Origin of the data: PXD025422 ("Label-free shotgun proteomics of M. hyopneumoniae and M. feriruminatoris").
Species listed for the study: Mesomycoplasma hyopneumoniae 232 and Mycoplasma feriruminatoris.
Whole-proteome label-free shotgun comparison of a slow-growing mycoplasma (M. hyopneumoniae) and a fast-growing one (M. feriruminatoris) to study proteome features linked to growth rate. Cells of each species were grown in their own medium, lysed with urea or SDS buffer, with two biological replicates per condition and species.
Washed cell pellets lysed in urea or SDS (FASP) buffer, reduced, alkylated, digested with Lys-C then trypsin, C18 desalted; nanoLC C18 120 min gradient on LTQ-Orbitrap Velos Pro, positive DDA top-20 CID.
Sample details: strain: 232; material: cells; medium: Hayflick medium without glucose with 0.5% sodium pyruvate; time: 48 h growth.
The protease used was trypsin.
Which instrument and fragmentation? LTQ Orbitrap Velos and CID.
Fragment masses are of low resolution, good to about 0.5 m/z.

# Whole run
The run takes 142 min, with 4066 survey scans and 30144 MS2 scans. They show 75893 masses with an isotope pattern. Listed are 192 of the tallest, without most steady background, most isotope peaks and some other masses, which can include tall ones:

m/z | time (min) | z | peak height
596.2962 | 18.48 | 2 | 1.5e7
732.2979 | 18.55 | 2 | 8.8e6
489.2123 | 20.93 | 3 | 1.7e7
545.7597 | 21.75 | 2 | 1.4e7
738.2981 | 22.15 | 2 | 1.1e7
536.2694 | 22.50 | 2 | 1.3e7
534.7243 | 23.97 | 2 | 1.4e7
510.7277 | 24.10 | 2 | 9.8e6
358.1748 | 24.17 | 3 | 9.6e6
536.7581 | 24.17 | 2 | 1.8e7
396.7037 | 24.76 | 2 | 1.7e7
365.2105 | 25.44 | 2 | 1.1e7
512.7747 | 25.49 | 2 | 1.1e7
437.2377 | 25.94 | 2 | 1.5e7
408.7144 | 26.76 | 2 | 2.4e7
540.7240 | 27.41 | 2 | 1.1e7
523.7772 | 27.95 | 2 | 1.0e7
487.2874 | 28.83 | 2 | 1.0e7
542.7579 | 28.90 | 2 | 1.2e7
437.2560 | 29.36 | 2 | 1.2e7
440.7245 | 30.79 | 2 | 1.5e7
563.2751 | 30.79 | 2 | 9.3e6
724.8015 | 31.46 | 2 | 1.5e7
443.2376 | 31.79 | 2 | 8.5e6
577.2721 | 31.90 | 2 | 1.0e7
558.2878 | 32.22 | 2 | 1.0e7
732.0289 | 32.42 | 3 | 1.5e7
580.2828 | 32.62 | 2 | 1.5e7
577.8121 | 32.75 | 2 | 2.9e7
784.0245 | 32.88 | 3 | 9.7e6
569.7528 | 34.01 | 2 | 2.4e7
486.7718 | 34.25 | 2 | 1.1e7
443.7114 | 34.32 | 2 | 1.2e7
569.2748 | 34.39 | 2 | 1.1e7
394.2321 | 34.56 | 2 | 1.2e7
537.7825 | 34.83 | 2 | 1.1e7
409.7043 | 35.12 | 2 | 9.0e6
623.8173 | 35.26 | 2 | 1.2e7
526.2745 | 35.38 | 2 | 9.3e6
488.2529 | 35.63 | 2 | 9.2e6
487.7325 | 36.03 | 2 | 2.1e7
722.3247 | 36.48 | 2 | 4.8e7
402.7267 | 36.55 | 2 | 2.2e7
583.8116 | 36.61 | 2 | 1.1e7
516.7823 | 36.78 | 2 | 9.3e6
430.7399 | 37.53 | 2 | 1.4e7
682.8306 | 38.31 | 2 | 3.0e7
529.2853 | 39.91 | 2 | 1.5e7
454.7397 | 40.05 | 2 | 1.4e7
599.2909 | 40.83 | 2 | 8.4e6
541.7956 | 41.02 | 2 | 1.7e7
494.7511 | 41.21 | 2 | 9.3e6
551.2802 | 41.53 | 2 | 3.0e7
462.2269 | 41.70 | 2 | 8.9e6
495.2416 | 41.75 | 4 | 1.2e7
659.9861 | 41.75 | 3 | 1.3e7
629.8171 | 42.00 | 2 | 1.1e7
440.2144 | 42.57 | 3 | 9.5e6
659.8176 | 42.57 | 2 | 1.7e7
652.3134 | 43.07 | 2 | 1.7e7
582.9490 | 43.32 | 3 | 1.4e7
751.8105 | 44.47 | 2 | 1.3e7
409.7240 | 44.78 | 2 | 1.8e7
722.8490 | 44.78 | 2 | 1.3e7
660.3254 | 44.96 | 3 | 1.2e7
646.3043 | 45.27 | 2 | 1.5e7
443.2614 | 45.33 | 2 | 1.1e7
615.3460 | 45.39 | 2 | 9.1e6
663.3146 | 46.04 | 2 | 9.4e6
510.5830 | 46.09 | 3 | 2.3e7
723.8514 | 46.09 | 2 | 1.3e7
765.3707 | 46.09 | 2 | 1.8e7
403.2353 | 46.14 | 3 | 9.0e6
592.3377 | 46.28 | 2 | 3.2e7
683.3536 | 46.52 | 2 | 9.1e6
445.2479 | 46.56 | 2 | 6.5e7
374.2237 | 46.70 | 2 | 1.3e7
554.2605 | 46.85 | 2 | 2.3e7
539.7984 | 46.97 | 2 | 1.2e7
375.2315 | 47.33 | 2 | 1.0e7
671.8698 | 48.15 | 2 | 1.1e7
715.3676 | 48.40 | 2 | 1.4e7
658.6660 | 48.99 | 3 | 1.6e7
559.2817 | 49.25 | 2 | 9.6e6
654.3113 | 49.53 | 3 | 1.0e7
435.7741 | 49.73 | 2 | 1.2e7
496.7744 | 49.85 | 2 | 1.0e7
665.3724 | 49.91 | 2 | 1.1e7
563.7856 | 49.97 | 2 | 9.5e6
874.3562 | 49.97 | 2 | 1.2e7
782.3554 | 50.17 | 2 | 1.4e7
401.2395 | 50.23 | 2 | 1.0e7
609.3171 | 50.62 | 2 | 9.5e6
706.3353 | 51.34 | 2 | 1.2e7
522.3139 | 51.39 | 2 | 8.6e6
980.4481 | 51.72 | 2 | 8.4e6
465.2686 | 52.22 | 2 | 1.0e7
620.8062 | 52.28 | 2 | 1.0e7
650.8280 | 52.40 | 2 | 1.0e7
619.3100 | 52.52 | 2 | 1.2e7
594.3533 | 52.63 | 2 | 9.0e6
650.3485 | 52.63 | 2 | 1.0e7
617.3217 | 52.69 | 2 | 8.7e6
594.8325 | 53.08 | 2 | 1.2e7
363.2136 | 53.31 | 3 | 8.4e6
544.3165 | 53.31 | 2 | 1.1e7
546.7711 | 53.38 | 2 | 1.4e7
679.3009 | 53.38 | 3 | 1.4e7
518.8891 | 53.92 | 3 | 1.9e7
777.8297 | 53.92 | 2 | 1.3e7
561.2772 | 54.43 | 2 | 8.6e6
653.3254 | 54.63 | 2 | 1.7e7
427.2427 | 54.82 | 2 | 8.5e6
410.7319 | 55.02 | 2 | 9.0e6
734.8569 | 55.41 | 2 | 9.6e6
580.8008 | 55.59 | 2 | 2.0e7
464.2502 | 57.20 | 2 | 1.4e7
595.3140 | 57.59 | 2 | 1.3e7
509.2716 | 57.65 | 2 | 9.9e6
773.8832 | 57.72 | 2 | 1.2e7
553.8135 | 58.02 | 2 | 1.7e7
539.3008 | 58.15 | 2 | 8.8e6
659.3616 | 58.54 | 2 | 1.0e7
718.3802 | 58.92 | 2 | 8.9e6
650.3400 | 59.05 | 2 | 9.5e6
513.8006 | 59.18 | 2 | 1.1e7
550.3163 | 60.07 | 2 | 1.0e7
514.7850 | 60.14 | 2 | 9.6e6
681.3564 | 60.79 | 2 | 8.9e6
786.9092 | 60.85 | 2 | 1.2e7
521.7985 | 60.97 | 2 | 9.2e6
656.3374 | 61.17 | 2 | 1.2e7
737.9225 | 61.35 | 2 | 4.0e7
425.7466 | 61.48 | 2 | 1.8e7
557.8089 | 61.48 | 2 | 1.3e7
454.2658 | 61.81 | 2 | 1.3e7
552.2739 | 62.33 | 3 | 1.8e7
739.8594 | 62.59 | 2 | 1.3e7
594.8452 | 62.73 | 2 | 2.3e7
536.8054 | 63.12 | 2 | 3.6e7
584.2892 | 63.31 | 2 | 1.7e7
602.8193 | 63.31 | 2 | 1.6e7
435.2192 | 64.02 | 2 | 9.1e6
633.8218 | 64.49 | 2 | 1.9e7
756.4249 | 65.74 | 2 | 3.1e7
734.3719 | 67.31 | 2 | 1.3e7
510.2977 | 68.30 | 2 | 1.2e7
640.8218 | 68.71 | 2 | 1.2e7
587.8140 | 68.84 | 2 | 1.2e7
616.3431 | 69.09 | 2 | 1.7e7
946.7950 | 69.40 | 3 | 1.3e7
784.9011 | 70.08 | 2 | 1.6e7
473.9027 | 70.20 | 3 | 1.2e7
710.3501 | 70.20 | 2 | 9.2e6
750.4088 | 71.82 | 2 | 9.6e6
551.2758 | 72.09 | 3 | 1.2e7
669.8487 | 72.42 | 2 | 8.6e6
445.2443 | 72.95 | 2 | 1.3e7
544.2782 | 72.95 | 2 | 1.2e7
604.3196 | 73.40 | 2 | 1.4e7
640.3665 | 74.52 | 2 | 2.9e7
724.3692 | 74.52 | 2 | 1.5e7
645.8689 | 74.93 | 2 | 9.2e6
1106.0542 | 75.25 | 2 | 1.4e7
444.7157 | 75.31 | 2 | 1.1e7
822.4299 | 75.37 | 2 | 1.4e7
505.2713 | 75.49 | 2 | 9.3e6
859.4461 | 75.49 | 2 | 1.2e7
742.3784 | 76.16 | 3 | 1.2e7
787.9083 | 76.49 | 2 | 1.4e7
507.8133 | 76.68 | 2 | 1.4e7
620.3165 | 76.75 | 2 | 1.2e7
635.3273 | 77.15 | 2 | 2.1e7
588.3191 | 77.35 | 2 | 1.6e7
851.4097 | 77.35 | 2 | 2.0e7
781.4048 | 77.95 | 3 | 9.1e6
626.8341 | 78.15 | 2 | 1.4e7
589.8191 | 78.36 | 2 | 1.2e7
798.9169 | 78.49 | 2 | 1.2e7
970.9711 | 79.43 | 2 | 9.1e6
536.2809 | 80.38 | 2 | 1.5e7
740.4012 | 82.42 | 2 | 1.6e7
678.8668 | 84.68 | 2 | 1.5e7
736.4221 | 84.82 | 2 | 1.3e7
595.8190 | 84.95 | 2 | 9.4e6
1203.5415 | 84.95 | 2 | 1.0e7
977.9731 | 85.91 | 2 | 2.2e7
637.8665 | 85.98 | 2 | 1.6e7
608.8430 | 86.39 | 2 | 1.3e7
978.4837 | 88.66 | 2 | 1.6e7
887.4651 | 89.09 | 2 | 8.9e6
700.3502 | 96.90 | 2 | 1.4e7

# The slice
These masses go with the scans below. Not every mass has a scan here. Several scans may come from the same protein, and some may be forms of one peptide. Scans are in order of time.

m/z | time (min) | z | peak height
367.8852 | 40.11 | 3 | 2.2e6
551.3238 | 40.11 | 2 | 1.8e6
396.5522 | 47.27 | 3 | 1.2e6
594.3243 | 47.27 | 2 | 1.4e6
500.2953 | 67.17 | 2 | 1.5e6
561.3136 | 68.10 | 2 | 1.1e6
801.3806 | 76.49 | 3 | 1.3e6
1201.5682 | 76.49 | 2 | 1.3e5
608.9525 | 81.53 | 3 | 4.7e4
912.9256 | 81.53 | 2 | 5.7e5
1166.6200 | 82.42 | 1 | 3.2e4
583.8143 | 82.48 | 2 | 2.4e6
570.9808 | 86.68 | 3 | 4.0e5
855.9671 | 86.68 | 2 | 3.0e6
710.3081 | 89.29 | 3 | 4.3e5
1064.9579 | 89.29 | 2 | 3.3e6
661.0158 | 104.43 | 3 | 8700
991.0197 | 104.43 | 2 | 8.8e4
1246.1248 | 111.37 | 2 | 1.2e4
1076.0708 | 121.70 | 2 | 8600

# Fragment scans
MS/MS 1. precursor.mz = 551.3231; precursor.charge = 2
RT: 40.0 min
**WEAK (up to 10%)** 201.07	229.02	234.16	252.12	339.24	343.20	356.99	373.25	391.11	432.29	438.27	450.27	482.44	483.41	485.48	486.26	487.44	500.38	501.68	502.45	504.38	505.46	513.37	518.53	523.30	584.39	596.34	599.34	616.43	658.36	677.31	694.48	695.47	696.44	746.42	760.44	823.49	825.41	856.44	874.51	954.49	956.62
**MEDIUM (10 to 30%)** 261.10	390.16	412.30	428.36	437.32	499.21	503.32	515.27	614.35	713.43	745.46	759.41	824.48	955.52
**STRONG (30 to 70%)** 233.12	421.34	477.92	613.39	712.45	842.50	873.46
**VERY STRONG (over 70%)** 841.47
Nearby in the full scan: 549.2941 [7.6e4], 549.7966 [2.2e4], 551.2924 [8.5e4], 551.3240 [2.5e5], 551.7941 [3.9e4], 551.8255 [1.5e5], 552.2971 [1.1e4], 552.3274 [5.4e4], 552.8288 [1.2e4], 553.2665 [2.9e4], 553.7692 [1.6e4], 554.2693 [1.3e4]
Annotated peaks: 233.12 (a2), 261.10 (b2), 343.20 (y3), 356.99 (y6++), 390.16 (b3), 391.11 (b3 M+1), 412.30 (y7-H2O++), 421.34 (y7++), 477.92 (y8++), 499.21 (y4), 500.38 (y4 M+1), 596.34 (y5-NH3), 613.39 (y5), 614.35 (y5 M+1), 695.47 (y6-NH3), 696.44 (y6-NH3 M+1), 712.45 (y6), 713.43 (y6 M+1), 759.41 (b6), 760.44 (b6 M+1), 823.49 (y7-H2O), 824.48 (y7-NH3), 825.41 (y7-NH3 M+1), 841.47 (y7), 842.50 (y7 M+1), 856.44 (b7), 954.49 (y8), 955.52 (b8), 956.62 (b8 M+1)
Peptide candidates:
1. FIEVNRPVK (confidence 99%)
Protein: Trigger factor (tig, Q601G9, Mesomycoplasma hyopneumoniae)

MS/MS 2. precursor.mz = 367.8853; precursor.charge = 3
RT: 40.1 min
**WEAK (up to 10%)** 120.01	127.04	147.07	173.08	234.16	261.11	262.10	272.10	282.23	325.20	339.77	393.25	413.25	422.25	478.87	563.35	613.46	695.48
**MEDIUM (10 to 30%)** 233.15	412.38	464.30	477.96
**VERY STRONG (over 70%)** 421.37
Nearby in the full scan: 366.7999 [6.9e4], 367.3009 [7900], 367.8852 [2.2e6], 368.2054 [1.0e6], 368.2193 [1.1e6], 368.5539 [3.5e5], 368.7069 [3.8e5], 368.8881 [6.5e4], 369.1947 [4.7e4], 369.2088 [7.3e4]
The same neutral mass as scan 1, in a different charge state and at about the same time. Shared peaks include that scan's b2, y7++ and y8++.
Annotated peaks: 233.15 (a2), 261.11 (b2), 412.38 (y7-H2O++), 421.37 (y7++), 477.96 (y8++)
Peptide candidates:
1. FIEVNRPVK (confidence 90%)
Protein: Trigger factor (tig, Q601G9, Mesomycoplasma hyopneumoniae)

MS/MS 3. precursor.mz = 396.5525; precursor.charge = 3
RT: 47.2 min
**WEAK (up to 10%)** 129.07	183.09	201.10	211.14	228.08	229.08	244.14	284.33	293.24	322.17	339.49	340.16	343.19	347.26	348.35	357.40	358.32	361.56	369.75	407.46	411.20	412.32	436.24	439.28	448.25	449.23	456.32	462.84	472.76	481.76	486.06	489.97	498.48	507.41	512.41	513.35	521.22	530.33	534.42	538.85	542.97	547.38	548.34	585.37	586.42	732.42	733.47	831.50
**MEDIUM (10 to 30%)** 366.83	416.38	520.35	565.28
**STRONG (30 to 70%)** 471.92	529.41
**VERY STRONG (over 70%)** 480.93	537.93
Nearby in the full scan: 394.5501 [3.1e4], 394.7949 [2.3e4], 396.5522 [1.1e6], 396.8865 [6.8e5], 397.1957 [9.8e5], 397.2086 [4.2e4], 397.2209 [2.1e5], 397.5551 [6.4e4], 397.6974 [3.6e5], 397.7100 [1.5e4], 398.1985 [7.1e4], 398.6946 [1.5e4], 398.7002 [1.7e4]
Annotated peaks: 211.14 (b2-NH3), 228.08 (b2), 340.16 (b3-NH3), 366.83 (y6++), 416.38 (y7++), 439.28 (b4-NH3), 448.25 (y4), 449.23 (y4 M+1), 471.92 (y8-H2O++), 480.93 (y8++), 537.93 (y9++), 585.37 (y5), 732.42 (y6), 733.47 (y6 M+1)
Peptide candidates:
1. LNEVFHSTLK (confidence 99%)
Protein: Trigger factor (tig, Q601G9, Mesomycoplasma hyopneumoniae)

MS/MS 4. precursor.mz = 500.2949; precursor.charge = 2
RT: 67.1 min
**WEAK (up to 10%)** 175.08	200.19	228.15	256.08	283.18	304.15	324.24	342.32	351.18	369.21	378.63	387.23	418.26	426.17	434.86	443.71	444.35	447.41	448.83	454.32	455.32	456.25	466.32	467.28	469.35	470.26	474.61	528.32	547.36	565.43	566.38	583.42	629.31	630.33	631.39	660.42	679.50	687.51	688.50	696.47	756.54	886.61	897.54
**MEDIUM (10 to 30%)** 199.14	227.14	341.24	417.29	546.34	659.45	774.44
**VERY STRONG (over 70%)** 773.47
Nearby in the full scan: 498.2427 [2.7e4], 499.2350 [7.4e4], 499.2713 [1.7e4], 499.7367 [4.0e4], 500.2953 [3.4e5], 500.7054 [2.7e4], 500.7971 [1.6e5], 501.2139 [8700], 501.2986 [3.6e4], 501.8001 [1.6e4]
Annotated peaks: 199.14 (a2), 227.14 (b2), 304.15 (y2), 341.24 (b3), 387.23 (y6++), 417.29 (y3), 418.26 (y3 M+1), 443.71 (y7++), 454.32 (b4), 455.32 (b4 M+1), 546.34 (y4), 547.36 (y4 M+1), 566.38 (b5-NH3), 583.42 (b5), 659.45 (y5), 660.42 (y5 M+1), 696.47 (b6), 773.47 (y6), 774.44 (y6 M+1), 886.61 (y7)
Peptide candidates:
1. LINLEIER (confidence 99%)
Protein: Trigger factor (tig, Q601G9, Mesomycoplasma hyopneumoniae)

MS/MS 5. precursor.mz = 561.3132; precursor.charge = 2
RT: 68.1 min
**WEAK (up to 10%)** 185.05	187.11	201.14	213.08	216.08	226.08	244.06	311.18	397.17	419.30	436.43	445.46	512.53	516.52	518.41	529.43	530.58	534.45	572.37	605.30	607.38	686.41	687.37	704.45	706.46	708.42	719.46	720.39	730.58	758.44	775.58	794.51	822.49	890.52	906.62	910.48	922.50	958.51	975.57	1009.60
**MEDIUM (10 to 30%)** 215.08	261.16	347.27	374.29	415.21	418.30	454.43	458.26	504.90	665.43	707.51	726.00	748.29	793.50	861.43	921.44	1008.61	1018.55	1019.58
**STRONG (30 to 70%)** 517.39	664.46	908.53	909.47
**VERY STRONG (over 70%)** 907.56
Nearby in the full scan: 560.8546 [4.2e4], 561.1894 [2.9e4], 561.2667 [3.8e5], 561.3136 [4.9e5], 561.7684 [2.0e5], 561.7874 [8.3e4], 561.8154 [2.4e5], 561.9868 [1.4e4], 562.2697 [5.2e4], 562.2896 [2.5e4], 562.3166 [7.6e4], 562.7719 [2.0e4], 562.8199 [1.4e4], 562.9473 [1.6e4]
Annotated peaks: 187.11 (a2), 215.08 (b2), 311.18 (b3-H2O), 347.27 (y3), 418.30 (y4), 419.30 (y4 M+1), 454.43 (y8++), 458.26 (b4), 504.90 (y9++), 517.39 (y5), 518.41 (y5 M+1), 605.30 (b5), 664.46 (y6), 665.43 (y6 M+1), 686.41 (b6-H2O), 687.37 (b6-NH3), 704.45 (b6), 758.44 (b7-NH3), 793.50 (y7), 794.51 (y7 M+1), 890.52 (y8-NH3), 907.56 (y8), 908.53 (y8 M+1), 958.51 (b9-NH3), 975.57 (b9), 1008.61 (y9), 1009.60 (y9 M+1)
Peptide candidates:
1. LTNEFVASLK (confidence 99%)
Protein: Trigger factor (tig, Q601G9, Mesomycoplasma hyopneumoniae)

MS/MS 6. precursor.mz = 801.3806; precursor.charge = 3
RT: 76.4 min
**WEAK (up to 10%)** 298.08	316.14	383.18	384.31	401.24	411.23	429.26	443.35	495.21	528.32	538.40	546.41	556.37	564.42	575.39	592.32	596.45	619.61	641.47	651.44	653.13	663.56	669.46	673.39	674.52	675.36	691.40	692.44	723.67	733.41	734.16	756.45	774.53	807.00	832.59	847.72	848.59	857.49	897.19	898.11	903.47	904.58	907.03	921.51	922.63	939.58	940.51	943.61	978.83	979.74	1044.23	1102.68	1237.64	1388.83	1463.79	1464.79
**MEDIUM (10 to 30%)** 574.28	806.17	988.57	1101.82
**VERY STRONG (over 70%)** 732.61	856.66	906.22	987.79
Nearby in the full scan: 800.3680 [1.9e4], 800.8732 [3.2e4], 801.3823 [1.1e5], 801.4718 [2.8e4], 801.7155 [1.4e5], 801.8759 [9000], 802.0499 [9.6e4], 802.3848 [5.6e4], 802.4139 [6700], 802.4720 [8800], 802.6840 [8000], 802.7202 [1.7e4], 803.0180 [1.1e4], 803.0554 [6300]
Annotated peaks: 298.08 (b3-H2O), 316.14 (b3), 401.24 (a4), 411.23 (b4-H2O), 429.26 (b4), 495.21 (y4), 574.28 (b5-H2O or b10-H2O++), 592.32 (b5), 673.39 (b6-H2O), 674.52 (b6-H2O M+1), 691.40 (b6), 692.44 (b6 M+1), 732.61 (y12++), 806.17 (y13++), 832.59 (y7), 856.66 (y14++), 906.22 (y15++), 921.51 (b8-H2O), 922.63 (b8-H2O M+1), 939.58 (b8), 940.51 (b8 M+1), 987.79 (y16++), 1044.23 (y17++), 1101.82 (y18++), 1237.64 (y10), 1463.79 (y12), 1464.79 (y12 M+1)
Peptide candidates:
1. EADIYVTFPENYQVHTYANK (confidence 99%)
Protein: Trigger factor (tig, Q601G9, Mesomycoplasma hyopneumoniae)

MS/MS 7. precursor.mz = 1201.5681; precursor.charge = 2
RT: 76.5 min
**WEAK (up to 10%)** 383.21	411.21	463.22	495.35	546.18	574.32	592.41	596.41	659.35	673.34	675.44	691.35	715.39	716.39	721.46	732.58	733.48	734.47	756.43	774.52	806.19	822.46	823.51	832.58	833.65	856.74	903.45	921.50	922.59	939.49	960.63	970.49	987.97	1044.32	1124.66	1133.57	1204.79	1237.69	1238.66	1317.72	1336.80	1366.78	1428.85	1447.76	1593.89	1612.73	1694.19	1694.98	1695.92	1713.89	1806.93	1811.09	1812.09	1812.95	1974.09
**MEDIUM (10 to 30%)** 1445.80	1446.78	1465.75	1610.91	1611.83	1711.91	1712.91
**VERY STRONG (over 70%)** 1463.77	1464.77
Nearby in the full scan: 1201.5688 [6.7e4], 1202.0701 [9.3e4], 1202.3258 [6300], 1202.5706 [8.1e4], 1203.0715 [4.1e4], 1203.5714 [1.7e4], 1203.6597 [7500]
Same neutral mass as scan 6, at another charge and at about the same time. Recurring here: that scan's y4, y7, y10, y12, y12++, y13++, y14++ and y17++.
Annotated peaks: 411.21 (b4-H2O), 495.35 (y4), 574.32 (b5-H2O), 592.41 (b5), 596.41 (y5), 673.34 (b6-H2O), 691.35 (b6), 715.39 (y6-H2O), 732.58 (y12++), 733.48 (y6), 734.47 (y6 M+1), 774.52 (b7-H2O), 806.19 (y13++), 832.58 (y7), 856.74 (y14++), 921.50 (b8-H2O), 922.59 (b8-H2O M+1), 939.49 (b8), 960.63 (y8), 1044.32 (y17++), 1237.69 (y10), 1238.66 (y10 M+1), 1366.78 (y11), 1445.80 (y12-H2O), 1446.78 (y12-NH3), 1447.76 (y12-NH3 M+1), 1463.77 (y12), 1464.77 (y12 M+1), 1593.89 (y13-NH3), 1610.91 (y13), 1611.83 (y13 M+1), 1694.98 (y14-NH3), 1695.92 (y14-NH3 M+1), 1711.91 (y14), 1712.91 (y14 M+1), 1806.93 (b15), 1811.09 (y15), 1812.09 (y15 M+1), 1974.09 (y16)
Peptide candidates:
1. EADIYVTFPENYQVHTYANK (confidence 99%)
Protein: Trigger factor (tig, Q601G9, Mesomycoplasma hyopneumoniae)

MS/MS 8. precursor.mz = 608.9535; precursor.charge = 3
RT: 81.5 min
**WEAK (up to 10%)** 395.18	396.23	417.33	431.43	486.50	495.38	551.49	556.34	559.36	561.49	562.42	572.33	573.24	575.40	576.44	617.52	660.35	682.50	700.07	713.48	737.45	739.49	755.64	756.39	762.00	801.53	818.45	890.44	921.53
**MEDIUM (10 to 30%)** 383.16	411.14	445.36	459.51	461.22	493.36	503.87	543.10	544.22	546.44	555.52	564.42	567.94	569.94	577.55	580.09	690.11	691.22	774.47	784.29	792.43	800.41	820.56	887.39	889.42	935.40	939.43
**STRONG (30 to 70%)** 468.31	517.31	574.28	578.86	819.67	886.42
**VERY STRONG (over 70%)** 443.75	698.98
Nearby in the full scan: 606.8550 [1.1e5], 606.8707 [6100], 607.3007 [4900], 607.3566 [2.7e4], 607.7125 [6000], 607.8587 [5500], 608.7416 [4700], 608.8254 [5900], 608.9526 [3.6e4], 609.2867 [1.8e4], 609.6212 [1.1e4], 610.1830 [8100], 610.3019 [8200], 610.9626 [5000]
Relative to scan 6, the neutral mass is about 577.28 Da lighter. Shared peaks include that scan's b8. Shifted by that mass, divided by the ion's charge: that scan's y10 to 660.35 (y5 here), y12 to 886.42 (y7 here), y12++ to 443.75 (y7++ here), y13++ to 517.31 (y8++ here), y14++ to 567.94 (y9++ here).
Annotated peaks: 383.16 (y3), 395.18 (y6++), 411.14 (b4-H2O), 443.75 (y7++), 517.31 (y8++), 567.94 (y9++), 574.28 (b5-H2O or b10-H2O++), 617.52 (y10++), 660.35 (y5), 698.98 (y11++), 755.64 (y12++), 792.43 (b7), 886.42 (y7), 887.39 (y7 M+1), 939.43 (b8)
Peptide candidates:
1. EADIYVTFPENYQVH (confidence 99%)
Protein: Trigger factor (tig, Q601G9, Mesomycoplasma hyopneumoniae)

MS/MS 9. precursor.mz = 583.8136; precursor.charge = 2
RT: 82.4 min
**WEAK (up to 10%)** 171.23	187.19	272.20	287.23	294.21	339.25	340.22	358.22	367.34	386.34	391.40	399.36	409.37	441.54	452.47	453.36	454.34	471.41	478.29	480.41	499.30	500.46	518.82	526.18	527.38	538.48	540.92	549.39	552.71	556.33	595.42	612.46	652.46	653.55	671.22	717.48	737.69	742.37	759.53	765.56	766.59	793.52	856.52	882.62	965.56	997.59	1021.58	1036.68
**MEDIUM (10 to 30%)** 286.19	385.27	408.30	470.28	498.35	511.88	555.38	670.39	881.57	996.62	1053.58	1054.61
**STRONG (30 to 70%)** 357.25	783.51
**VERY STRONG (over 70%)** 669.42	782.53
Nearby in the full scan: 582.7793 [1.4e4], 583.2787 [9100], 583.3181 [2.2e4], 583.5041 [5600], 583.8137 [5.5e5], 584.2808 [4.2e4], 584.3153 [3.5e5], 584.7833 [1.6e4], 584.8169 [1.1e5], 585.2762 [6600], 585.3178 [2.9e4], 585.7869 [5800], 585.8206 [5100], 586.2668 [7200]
Annotated peaks: 171.23 (b2), 286.19 (b3), 294.21 (y2), 357.25 (a4), 385.27 (b4), 386.34 (b4 M+1), 408.30 (y3), 409.37 (y3 M+1), 470.28 (a5), 480.41 (b5-H2O), 498.35 (b5), 499.30 (b5 M+1), 555.38 (y4), 556.33 (y4 M+1), 595.42 (b6-NH3), 612.46 (b6), 652.46 (y5-NH3), 669.42 (y5), 670.39 (y5 M+1), 742.37 (b7-NH3), 759.53 (b7), 765.56 (y6-NH3), 766.59 (y6-NH3 M+1), 782.53 (y6), 783.51 (y6 M+1), 881.57 (y7), 882.62 (y7 M+1), 996.62 (y8), 997.59 (y8 M+1), 1036.68 (y9-NH3), 1053.58 (y9), 1054.61 (y9 M+1)
Peptide candidates:
1. IGDVINFNFK (confidence 99%)
Protein: Trigger factor (tig, Q601G9, Mesomycoplasma hyopneumoniae)

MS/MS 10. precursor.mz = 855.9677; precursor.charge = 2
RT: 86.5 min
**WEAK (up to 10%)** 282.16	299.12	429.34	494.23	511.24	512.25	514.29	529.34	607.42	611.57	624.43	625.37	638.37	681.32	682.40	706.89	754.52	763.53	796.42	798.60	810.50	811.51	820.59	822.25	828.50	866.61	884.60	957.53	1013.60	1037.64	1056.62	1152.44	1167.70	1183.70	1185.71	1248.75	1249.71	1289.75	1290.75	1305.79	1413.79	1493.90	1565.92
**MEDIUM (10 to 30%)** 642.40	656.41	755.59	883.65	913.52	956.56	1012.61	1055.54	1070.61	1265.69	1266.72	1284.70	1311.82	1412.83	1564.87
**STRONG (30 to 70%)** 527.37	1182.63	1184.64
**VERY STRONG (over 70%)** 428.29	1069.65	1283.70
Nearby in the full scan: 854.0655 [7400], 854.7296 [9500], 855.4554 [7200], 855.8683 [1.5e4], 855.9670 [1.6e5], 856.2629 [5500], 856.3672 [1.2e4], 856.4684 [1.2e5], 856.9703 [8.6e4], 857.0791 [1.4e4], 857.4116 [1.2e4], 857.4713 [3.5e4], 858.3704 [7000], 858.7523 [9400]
Annotated peaks: 282.16 (b3-NH3), 299.12 (b3), 428.29 (y4), 429.34 (y4 M+1), 511.24 (b5-H2O), 527.37 (y5), 529.34 (b5), 624.43 (b6-H2O), 638.37 (y6-H2O), 642.40 (b6), 656.41 (y6), 681.32 (b7-H2O), 682.40 (b7-NH3), 706.89 (y13++), 754.52 (y14-H2O++), 755.59 (y7), 763.53 (y14++), 810.50 (b8-H2O), 811.51 (b8-NH3), 828.50 (b8), 866.61 (y8-NH3), 883.65 (y8), 884.60 (y8 M+1), 956.56 (b9), 957.53 (b9 M+1), 1012.61 (y9), 1013.60 (y9 M+1), 1037.64 (b10-H2O), 1055.54 (b10), 1056.62 (b10 M+1), 1069.65 (y10), 1070.61 (y10 M+1), 1167.70 (b11-NH3), 1182.63 (y11), 1183.70 (y11 M+1), 1184.64 (b11), 1185.71 (b11 M+1), 1265.69 (b12-H2O), 1283.70 (b12), 1284.70 (b12 M+1), 1311.82 (y12), 1412.83 (y13), 1413.79 (y13 M+1), 1493.90 (b14), 1564.87 (b15), 1565.92 (b15 M+1)
Peptide candidates:
1. NALTEIGEQVEVPLAK (confidence 99%)
Protein: Trigger factor (tig, Q601G9, Mesomycoplasma hyopneumoniae)

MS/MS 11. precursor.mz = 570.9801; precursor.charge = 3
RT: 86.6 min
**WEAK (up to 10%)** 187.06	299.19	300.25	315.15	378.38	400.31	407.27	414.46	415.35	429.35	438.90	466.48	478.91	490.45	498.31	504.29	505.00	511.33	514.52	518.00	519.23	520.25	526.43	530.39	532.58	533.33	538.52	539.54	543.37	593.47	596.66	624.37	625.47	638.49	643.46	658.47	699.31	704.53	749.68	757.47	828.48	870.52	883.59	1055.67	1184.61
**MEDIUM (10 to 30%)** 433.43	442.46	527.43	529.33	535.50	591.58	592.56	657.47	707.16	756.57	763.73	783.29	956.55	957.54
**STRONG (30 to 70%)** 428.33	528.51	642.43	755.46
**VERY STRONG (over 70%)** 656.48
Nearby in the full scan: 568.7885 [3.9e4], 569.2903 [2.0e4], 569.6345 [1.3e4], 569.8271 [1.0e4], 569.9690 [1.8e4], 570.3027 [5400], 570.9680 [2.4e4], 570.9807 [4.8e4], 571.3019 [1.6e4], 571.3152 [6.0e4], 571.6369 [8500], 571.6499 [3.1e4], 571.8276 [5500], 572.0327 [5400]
Same neutral mass as scan 10, at another charge and at about the same time. The peaks in common include that scan's b11, y4, y5, y6, y7, y8, y13++ and y14++.
Annotated peaks: 299.19 (b3), 378.38 (y7++), 400.31 (b4), 428.33 (y4), 429.35 (y4 M+1), 433.43 (y8-H2O++), 442.46 (y8++), 478.91 (b9++), 511.33 (b5-H2O), 527.43 (y5), 528.51 (b10++), 535.50 (y10++), 624.37 (b6-H2O), 638.49 (y6-H2O), 642.43 (b6 or b12++), 656.48 (y6), 657.47 (y6 M+1), 699.31 (b7), 707.16 (y13++), 755.46 (y7), 756.57 (y7 M+1), 763.73 (y14++), 783.29 (b15++), 828.48 (b8), 883.59 (y8), 956.55 (b9), 957.54 (b9 M+1), 1055.67 (b10), 1184.61 (b11)
Peptide candidates:
1. NALTEIGEQVEVPLAK (confidence 99%)
Protein: Trigger factor (tig, Q601G9, Mesomycoplasma hyopneumoniae)

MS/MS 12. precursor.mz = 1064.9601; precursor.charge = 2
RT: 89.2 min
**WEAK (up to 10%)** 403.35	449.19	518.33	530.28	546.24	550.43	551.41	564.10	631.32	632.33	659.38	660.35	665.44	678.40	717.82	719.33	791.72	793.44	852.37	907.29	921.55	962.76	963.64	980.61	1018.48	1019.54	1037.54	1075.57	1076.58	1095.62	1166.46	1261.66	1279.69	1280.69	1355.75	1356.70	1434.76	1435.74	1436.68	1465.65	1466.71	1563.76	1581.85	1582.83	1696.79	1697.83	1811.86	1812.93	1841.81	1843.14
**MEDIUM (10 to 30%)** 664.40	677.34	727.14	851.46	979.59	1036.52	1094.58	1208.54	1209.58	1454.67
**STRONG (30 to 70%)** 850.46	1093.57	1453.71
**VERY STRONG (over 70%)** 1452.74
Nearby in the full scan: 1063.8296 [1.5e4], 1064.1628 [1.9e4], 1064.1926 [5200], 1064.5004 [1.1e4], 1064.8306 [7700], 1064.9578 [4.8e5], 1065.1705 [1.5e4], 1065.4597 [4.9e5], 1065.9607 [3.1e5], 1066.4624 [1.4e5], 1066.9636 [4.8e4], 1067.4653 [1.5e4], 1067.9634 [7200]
Annotated peaks: 403.35 (y3), 530.28 (b5-H2O), 550.43 (y4), 659.38 (b6-H2O), 664.40 (y5), 665.44 (y5 M+1), 677.34 (b6), 727.14 (y13++), 793.44 (y6), 850.46 (y7), 851.46 (y7 M+1), 921.55 (b8), 979.59 (y8), 980.61 (y8 M+1), 1036.52 (y9 or b9), 1093.57 (y10), 1094.58 (y10 M+1), 1208.54 (y11), 1209.58 (y11 M+1), 1261.66 (b12-H2O), 1279.69 (b12), 1280.69 (b12 M+1), 1355.75 (y12), 1356.70 (y12 M+1), 1434.76 (y13-H2O), 1435.74 (y13-NH3), 1436.68 (y13-NH3 M+1), 1452.74 (y13), 1453.71 (y13 M+1), 1465.65 (b14), 1466.71 (b14 M+1), 1563.76 (y14-H2O), 1581.85 (y14), 1582.83 (y14 M+1), 1696.79 (y15), 1697.83 (y15 M+1), 1811.86 (y16), 1812.93 (y16 M+1), 1841.81 (b17)
Peptide candidates:
1. GFIDDEPFDGGEGENFDLR (confidence 99%)
Protein: Trigger factor (tig, Q601G9, Mesomycoplasma hyopneumoniae)

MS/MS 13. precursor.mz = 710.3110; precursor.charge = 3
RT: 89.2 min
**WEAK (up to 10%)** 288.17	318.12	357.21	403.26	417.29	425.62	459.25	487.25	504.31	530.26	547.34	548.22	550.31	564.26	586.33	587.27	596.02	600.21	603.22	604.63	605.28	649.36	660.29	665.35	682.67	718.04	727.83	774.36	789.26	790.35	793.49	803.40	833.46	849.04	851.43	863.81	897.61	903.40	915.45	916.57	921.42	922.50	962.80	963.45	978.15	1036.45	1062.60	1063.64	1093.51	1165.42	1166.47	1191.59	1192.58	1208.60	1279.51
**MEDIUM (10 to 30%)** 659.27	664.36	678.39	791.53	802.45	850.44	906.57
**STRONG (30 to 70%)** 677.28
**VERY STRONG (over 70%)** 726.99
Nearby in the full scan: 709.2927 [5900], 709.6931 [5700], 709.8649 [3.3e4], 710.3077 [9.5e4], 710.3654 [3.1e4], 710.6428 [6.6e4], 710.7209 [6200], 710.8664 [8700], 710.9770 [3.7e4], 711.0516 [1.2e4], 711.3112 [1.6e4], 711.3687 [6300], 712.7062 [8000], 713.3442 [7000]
Same neutral mass as scan 12, at another charge and at about the same time. Recurring here: that scan's b12, y3, y4, y5, y6, y7, y11 and y13++.
Annotated peaks: 288.17 (y2), 318.12 (b3), 403.26 (y3), 530.26 (b5-H2O), 550.31 (y4), 659.27 (b6-H2O), 660.29 (b6-H2O M+1), 664.36 (y5), 665.35 (y5 M+1), 677.28 (b6), 726.99 (y13++), 774.36 (b7), 791.53 (y14++), 793.49 (y6), 849.04 (y15++), 850.44 (y7), 851.43 (y7 M+1), 863.81 (b16++), 903.40 (b8-H2O), 906.57 (y16++), 921.42 (b8), 922.50 (b8 M+1), 1208.60 (y11), 1279.51 (b12)
Peptide candidates:
1. GFIDDEPFDGGEGENFDLR (confidence 99%)
Protein: Trigger factor (tig, Q601G9, Mesomycoplasma hyopneumoniae)

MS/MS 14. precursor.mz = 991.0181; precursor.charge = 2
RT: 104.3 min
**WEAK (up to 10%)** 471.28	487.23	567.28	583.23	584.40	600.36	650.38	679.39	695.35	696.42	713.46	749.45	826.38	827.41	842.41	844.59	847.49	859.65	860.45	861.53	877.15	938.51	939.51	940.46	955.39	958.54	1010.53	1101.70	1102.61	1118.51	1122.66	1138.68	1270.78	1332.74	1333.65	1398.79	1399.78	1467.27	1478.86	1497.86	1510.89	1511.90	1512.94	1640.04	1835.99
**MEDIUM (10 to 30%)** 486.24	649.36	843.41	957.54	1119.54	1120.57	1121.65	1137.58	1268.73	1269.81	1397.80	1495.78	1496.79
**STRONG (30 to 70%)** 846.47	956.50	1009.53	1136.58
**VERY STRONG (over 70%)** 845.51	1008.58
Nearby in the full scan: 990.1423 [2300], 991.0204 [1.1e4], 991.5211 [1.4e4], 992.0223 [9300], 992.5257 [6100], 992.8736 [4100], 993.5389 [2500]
Annotated peaks: 471.28 (b4), 486.24 (y4), 487.23 (y4 M+1), 567.28 (b5-NH3), 584.40 (b5), 649.36 (y5), 650.38 (y5 M+1), 695.35 (b6-H2O), 696.42 (b6-NH3), 713.46 (b6), 842.41 (b7-H2O), 843.41 (b7-NH3), 844.59 (b7-NH3 M+1), 845.51 (y7), 846.47 (y7 M+1), 860.45 (b7), 861.53 (b7 M+1), 877.15 (y14++), 955.39 (b8-H2O), 956.50 (b8-NH3), 957.54 (b8-NH3 M+1), 1008.58 (y8), 1009.53 (y8 M+1), 1118.51 (b9-H2O), 1119.54 (b9-NH3), 1120.57 (b9-NH3 M+1), 1121.65 (y9), 1122.66 (y9 M+1), 1136.58 (b9), 1137.58 (b9 M+1), 1268.73 (y10), 1269.81 (y10 M+1), 1332.74 (b11), 1333.65 (b11 M+1), 1397.80 (y11), 1398.79 (y11 M+1), 1478.86 (b12-NH3), 1495.78 (b12), 1496.79 (b12 M+1), 1510.89 (y12), 1511.90 (y12 M+1), 1640.04 (y13)
Peptide candidates:
1. NNLEIEFLYPVYPEIK (confidence 99%)
Protein: Trigger factor (tig, Q601G9, Mesomycoplasma hyopneumoniae)

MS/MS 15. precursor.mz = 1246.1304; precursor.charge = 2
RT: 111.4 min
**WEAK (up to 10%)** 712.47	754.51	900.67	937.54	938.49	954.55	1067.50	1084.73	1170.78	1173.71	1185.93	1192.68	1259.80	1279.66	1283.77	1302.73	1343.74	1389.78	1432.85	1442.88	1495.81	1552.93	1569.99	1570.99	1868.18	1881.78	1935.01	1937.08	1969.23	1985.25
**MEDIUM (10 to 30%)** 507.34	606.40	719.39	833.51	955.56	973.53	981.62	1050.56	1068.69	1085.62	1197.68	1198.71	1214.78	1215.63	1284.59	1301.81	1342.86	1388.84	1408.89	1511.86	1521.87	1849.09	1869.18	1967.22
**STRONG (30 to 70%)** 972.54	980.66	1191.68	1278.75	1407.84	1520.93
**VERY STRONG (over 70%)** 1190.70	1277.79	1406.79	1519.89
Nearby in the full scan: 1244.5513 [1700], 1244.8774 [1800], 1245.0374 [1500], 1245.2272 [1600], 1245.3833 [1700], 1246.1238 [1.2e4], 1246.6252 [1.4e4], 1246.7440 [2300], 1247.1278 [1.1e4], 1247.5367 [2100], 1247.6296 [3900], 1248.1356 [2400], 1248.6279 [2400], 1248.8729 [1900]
Annotated peaks: 507.34 (y4), 606.40 (y5), 719.39 (y6), 833.51 (y7), 954.55 (b9-H2O), 955.56 (b9-NH3), 972.54 (b9), 973.53 (b9 M+1), 980.66 (y8), 981.62 (y8 M+1), 1067.50 (b10-H2O), 1068.69 (b10-NH3), 1085.62 (b10), 1173.71 (y10-NH3), 1190.70 (y10), 1191.68 (y10 M+1), 1197.68 (b11-NH3), 1198.71 (b11-NH3 M+1), 1214.78 (b11), 1259.80 (y11-H2O), 1277.79 (y11), 1278.75 (y11 M+1), 1283.77 (b12-H2O), 1301.81 (b12), 1302.73 (b12 M+1), 1388.84 (y12-H2O), 1406.79 (y12), 1407.84 (y12 M+1), 1511.86 (b14), 1519.89 (y13), 1520.93 (y13 M+1), 1935.01 (y17), 1985.25 (b18)
Peptide candidates:
1. TNIIDSDNVIESPIFNIVNMDK (confidence 90%)
Protein: Trigger factor (tig, Q601G9, Mesomycoplasma hyopneumoniae)

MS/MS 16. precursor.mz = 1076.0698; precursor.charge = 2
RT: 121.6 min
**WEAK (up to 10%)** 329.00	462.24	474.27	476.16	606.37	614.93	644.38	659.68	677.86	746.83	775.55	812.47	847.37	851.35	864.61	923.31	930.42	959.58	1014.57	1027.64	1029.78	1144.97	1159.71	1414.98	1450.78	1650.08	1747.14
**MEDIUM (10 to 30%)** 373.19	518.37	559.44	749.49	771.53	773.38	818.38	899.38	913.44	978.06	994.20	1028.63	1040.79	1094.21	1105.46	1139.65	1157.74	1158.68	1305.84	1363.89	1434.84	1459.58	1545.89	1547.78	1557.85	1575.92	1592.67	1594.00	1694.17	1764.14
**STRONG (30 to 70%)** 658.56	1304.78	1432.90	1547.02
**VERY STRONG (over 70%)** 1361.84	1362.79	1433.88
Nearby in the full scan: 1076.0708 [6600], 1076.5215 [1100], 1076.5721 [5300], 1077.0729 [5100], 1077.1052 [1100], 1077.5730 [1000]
Annotated peaks: 559.44 (y5), 606.37 (b6), 658.56 (y6), 659.68 (y6 M+1), 771.53 (y7), 773.38 (b8-NH3), 1028.63 (y9), 1029.78 (y9 M+1), 1139.65 (y10-H2O), 1157.74 (y10), 1158.68 (y10 M+1), 1304.78 (y11), 1305.84 (y11 M+1), 1361.84 (y12), 1362.79 (y12 M+1), 1414.98 (y13-H2O), 1432.90 (y13), 1545.89 (y14), 1575.92 (b15-NH3), 1650.08 (b16)
Peptide candidates:
1. IGSNSFIAGFEEQLVGLEIK (confidence 99%)
Protein: Trigger factor (tig, Q601G9, Mesomycoplasma hyopneumoniae)

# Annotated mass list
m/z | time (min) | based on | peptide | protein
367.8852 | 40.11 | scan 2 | FIEVNRPVK | tig
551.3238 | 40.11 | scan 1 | FIEVNRPVK | tig
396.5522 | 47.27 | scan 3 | LNEVFHSTLK | tig
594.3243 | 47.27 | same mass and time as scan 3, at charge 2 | LNEVFHSTLK | tig
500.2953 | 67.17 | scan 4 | LINLEIER | tig
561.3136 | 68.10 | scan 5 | LTNEFVASLK | tig
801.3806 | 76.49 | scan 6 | EADIYVTFPENYQVHTYANK | tig
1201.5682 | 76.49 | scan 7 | EADIYVTFPENYQVHTYANK | tig
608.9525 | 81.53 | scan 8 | EADIYVTFPENYQVH | tig
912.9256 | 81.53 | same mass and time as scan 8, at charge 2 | EADIYVTFPENYQVH | tig
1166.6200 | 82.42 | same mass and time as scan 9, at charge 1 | IGDVINFNFK | tig
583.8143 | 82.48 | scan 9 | IGDVINFNFK | tig
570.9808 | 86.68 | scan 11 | NALTEIGEQVEVPLAK | tig
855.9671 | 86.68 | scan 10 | NALTEIGEQVEVPLAK | tig
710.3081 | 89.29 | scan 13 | GFIDDEPFDGGEGENFDLR | tig
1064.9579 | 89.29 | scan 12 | GFIDDEPFDGGEGENFDLR | tig
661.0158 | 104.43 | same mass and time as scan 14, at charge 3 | NNLEIEFLYPVYPEIK | tig
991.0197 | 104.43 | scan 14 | NNLEIEFLYPVYPEIK | tig
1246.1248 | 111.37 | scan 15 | TNIIDSDNVIESPIFNIVNMDK | tig
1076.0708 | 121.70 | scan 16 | IGSNSFIAGFEEQLVGLEIK | tig

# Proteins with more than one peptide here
- Scans 1, 2, 3, 4, 5, 6, 7, 8, 9, 10, 11, 12, 13, 14, 15 and 16: 12 peptides of Trigger factor (tig, Q601G9, Mesomycoplasma hyopneumoniae). These scans cover residues 81-118, 153-210, 212-231, 250-259, 292-307 and 309-326 of its 465 residues.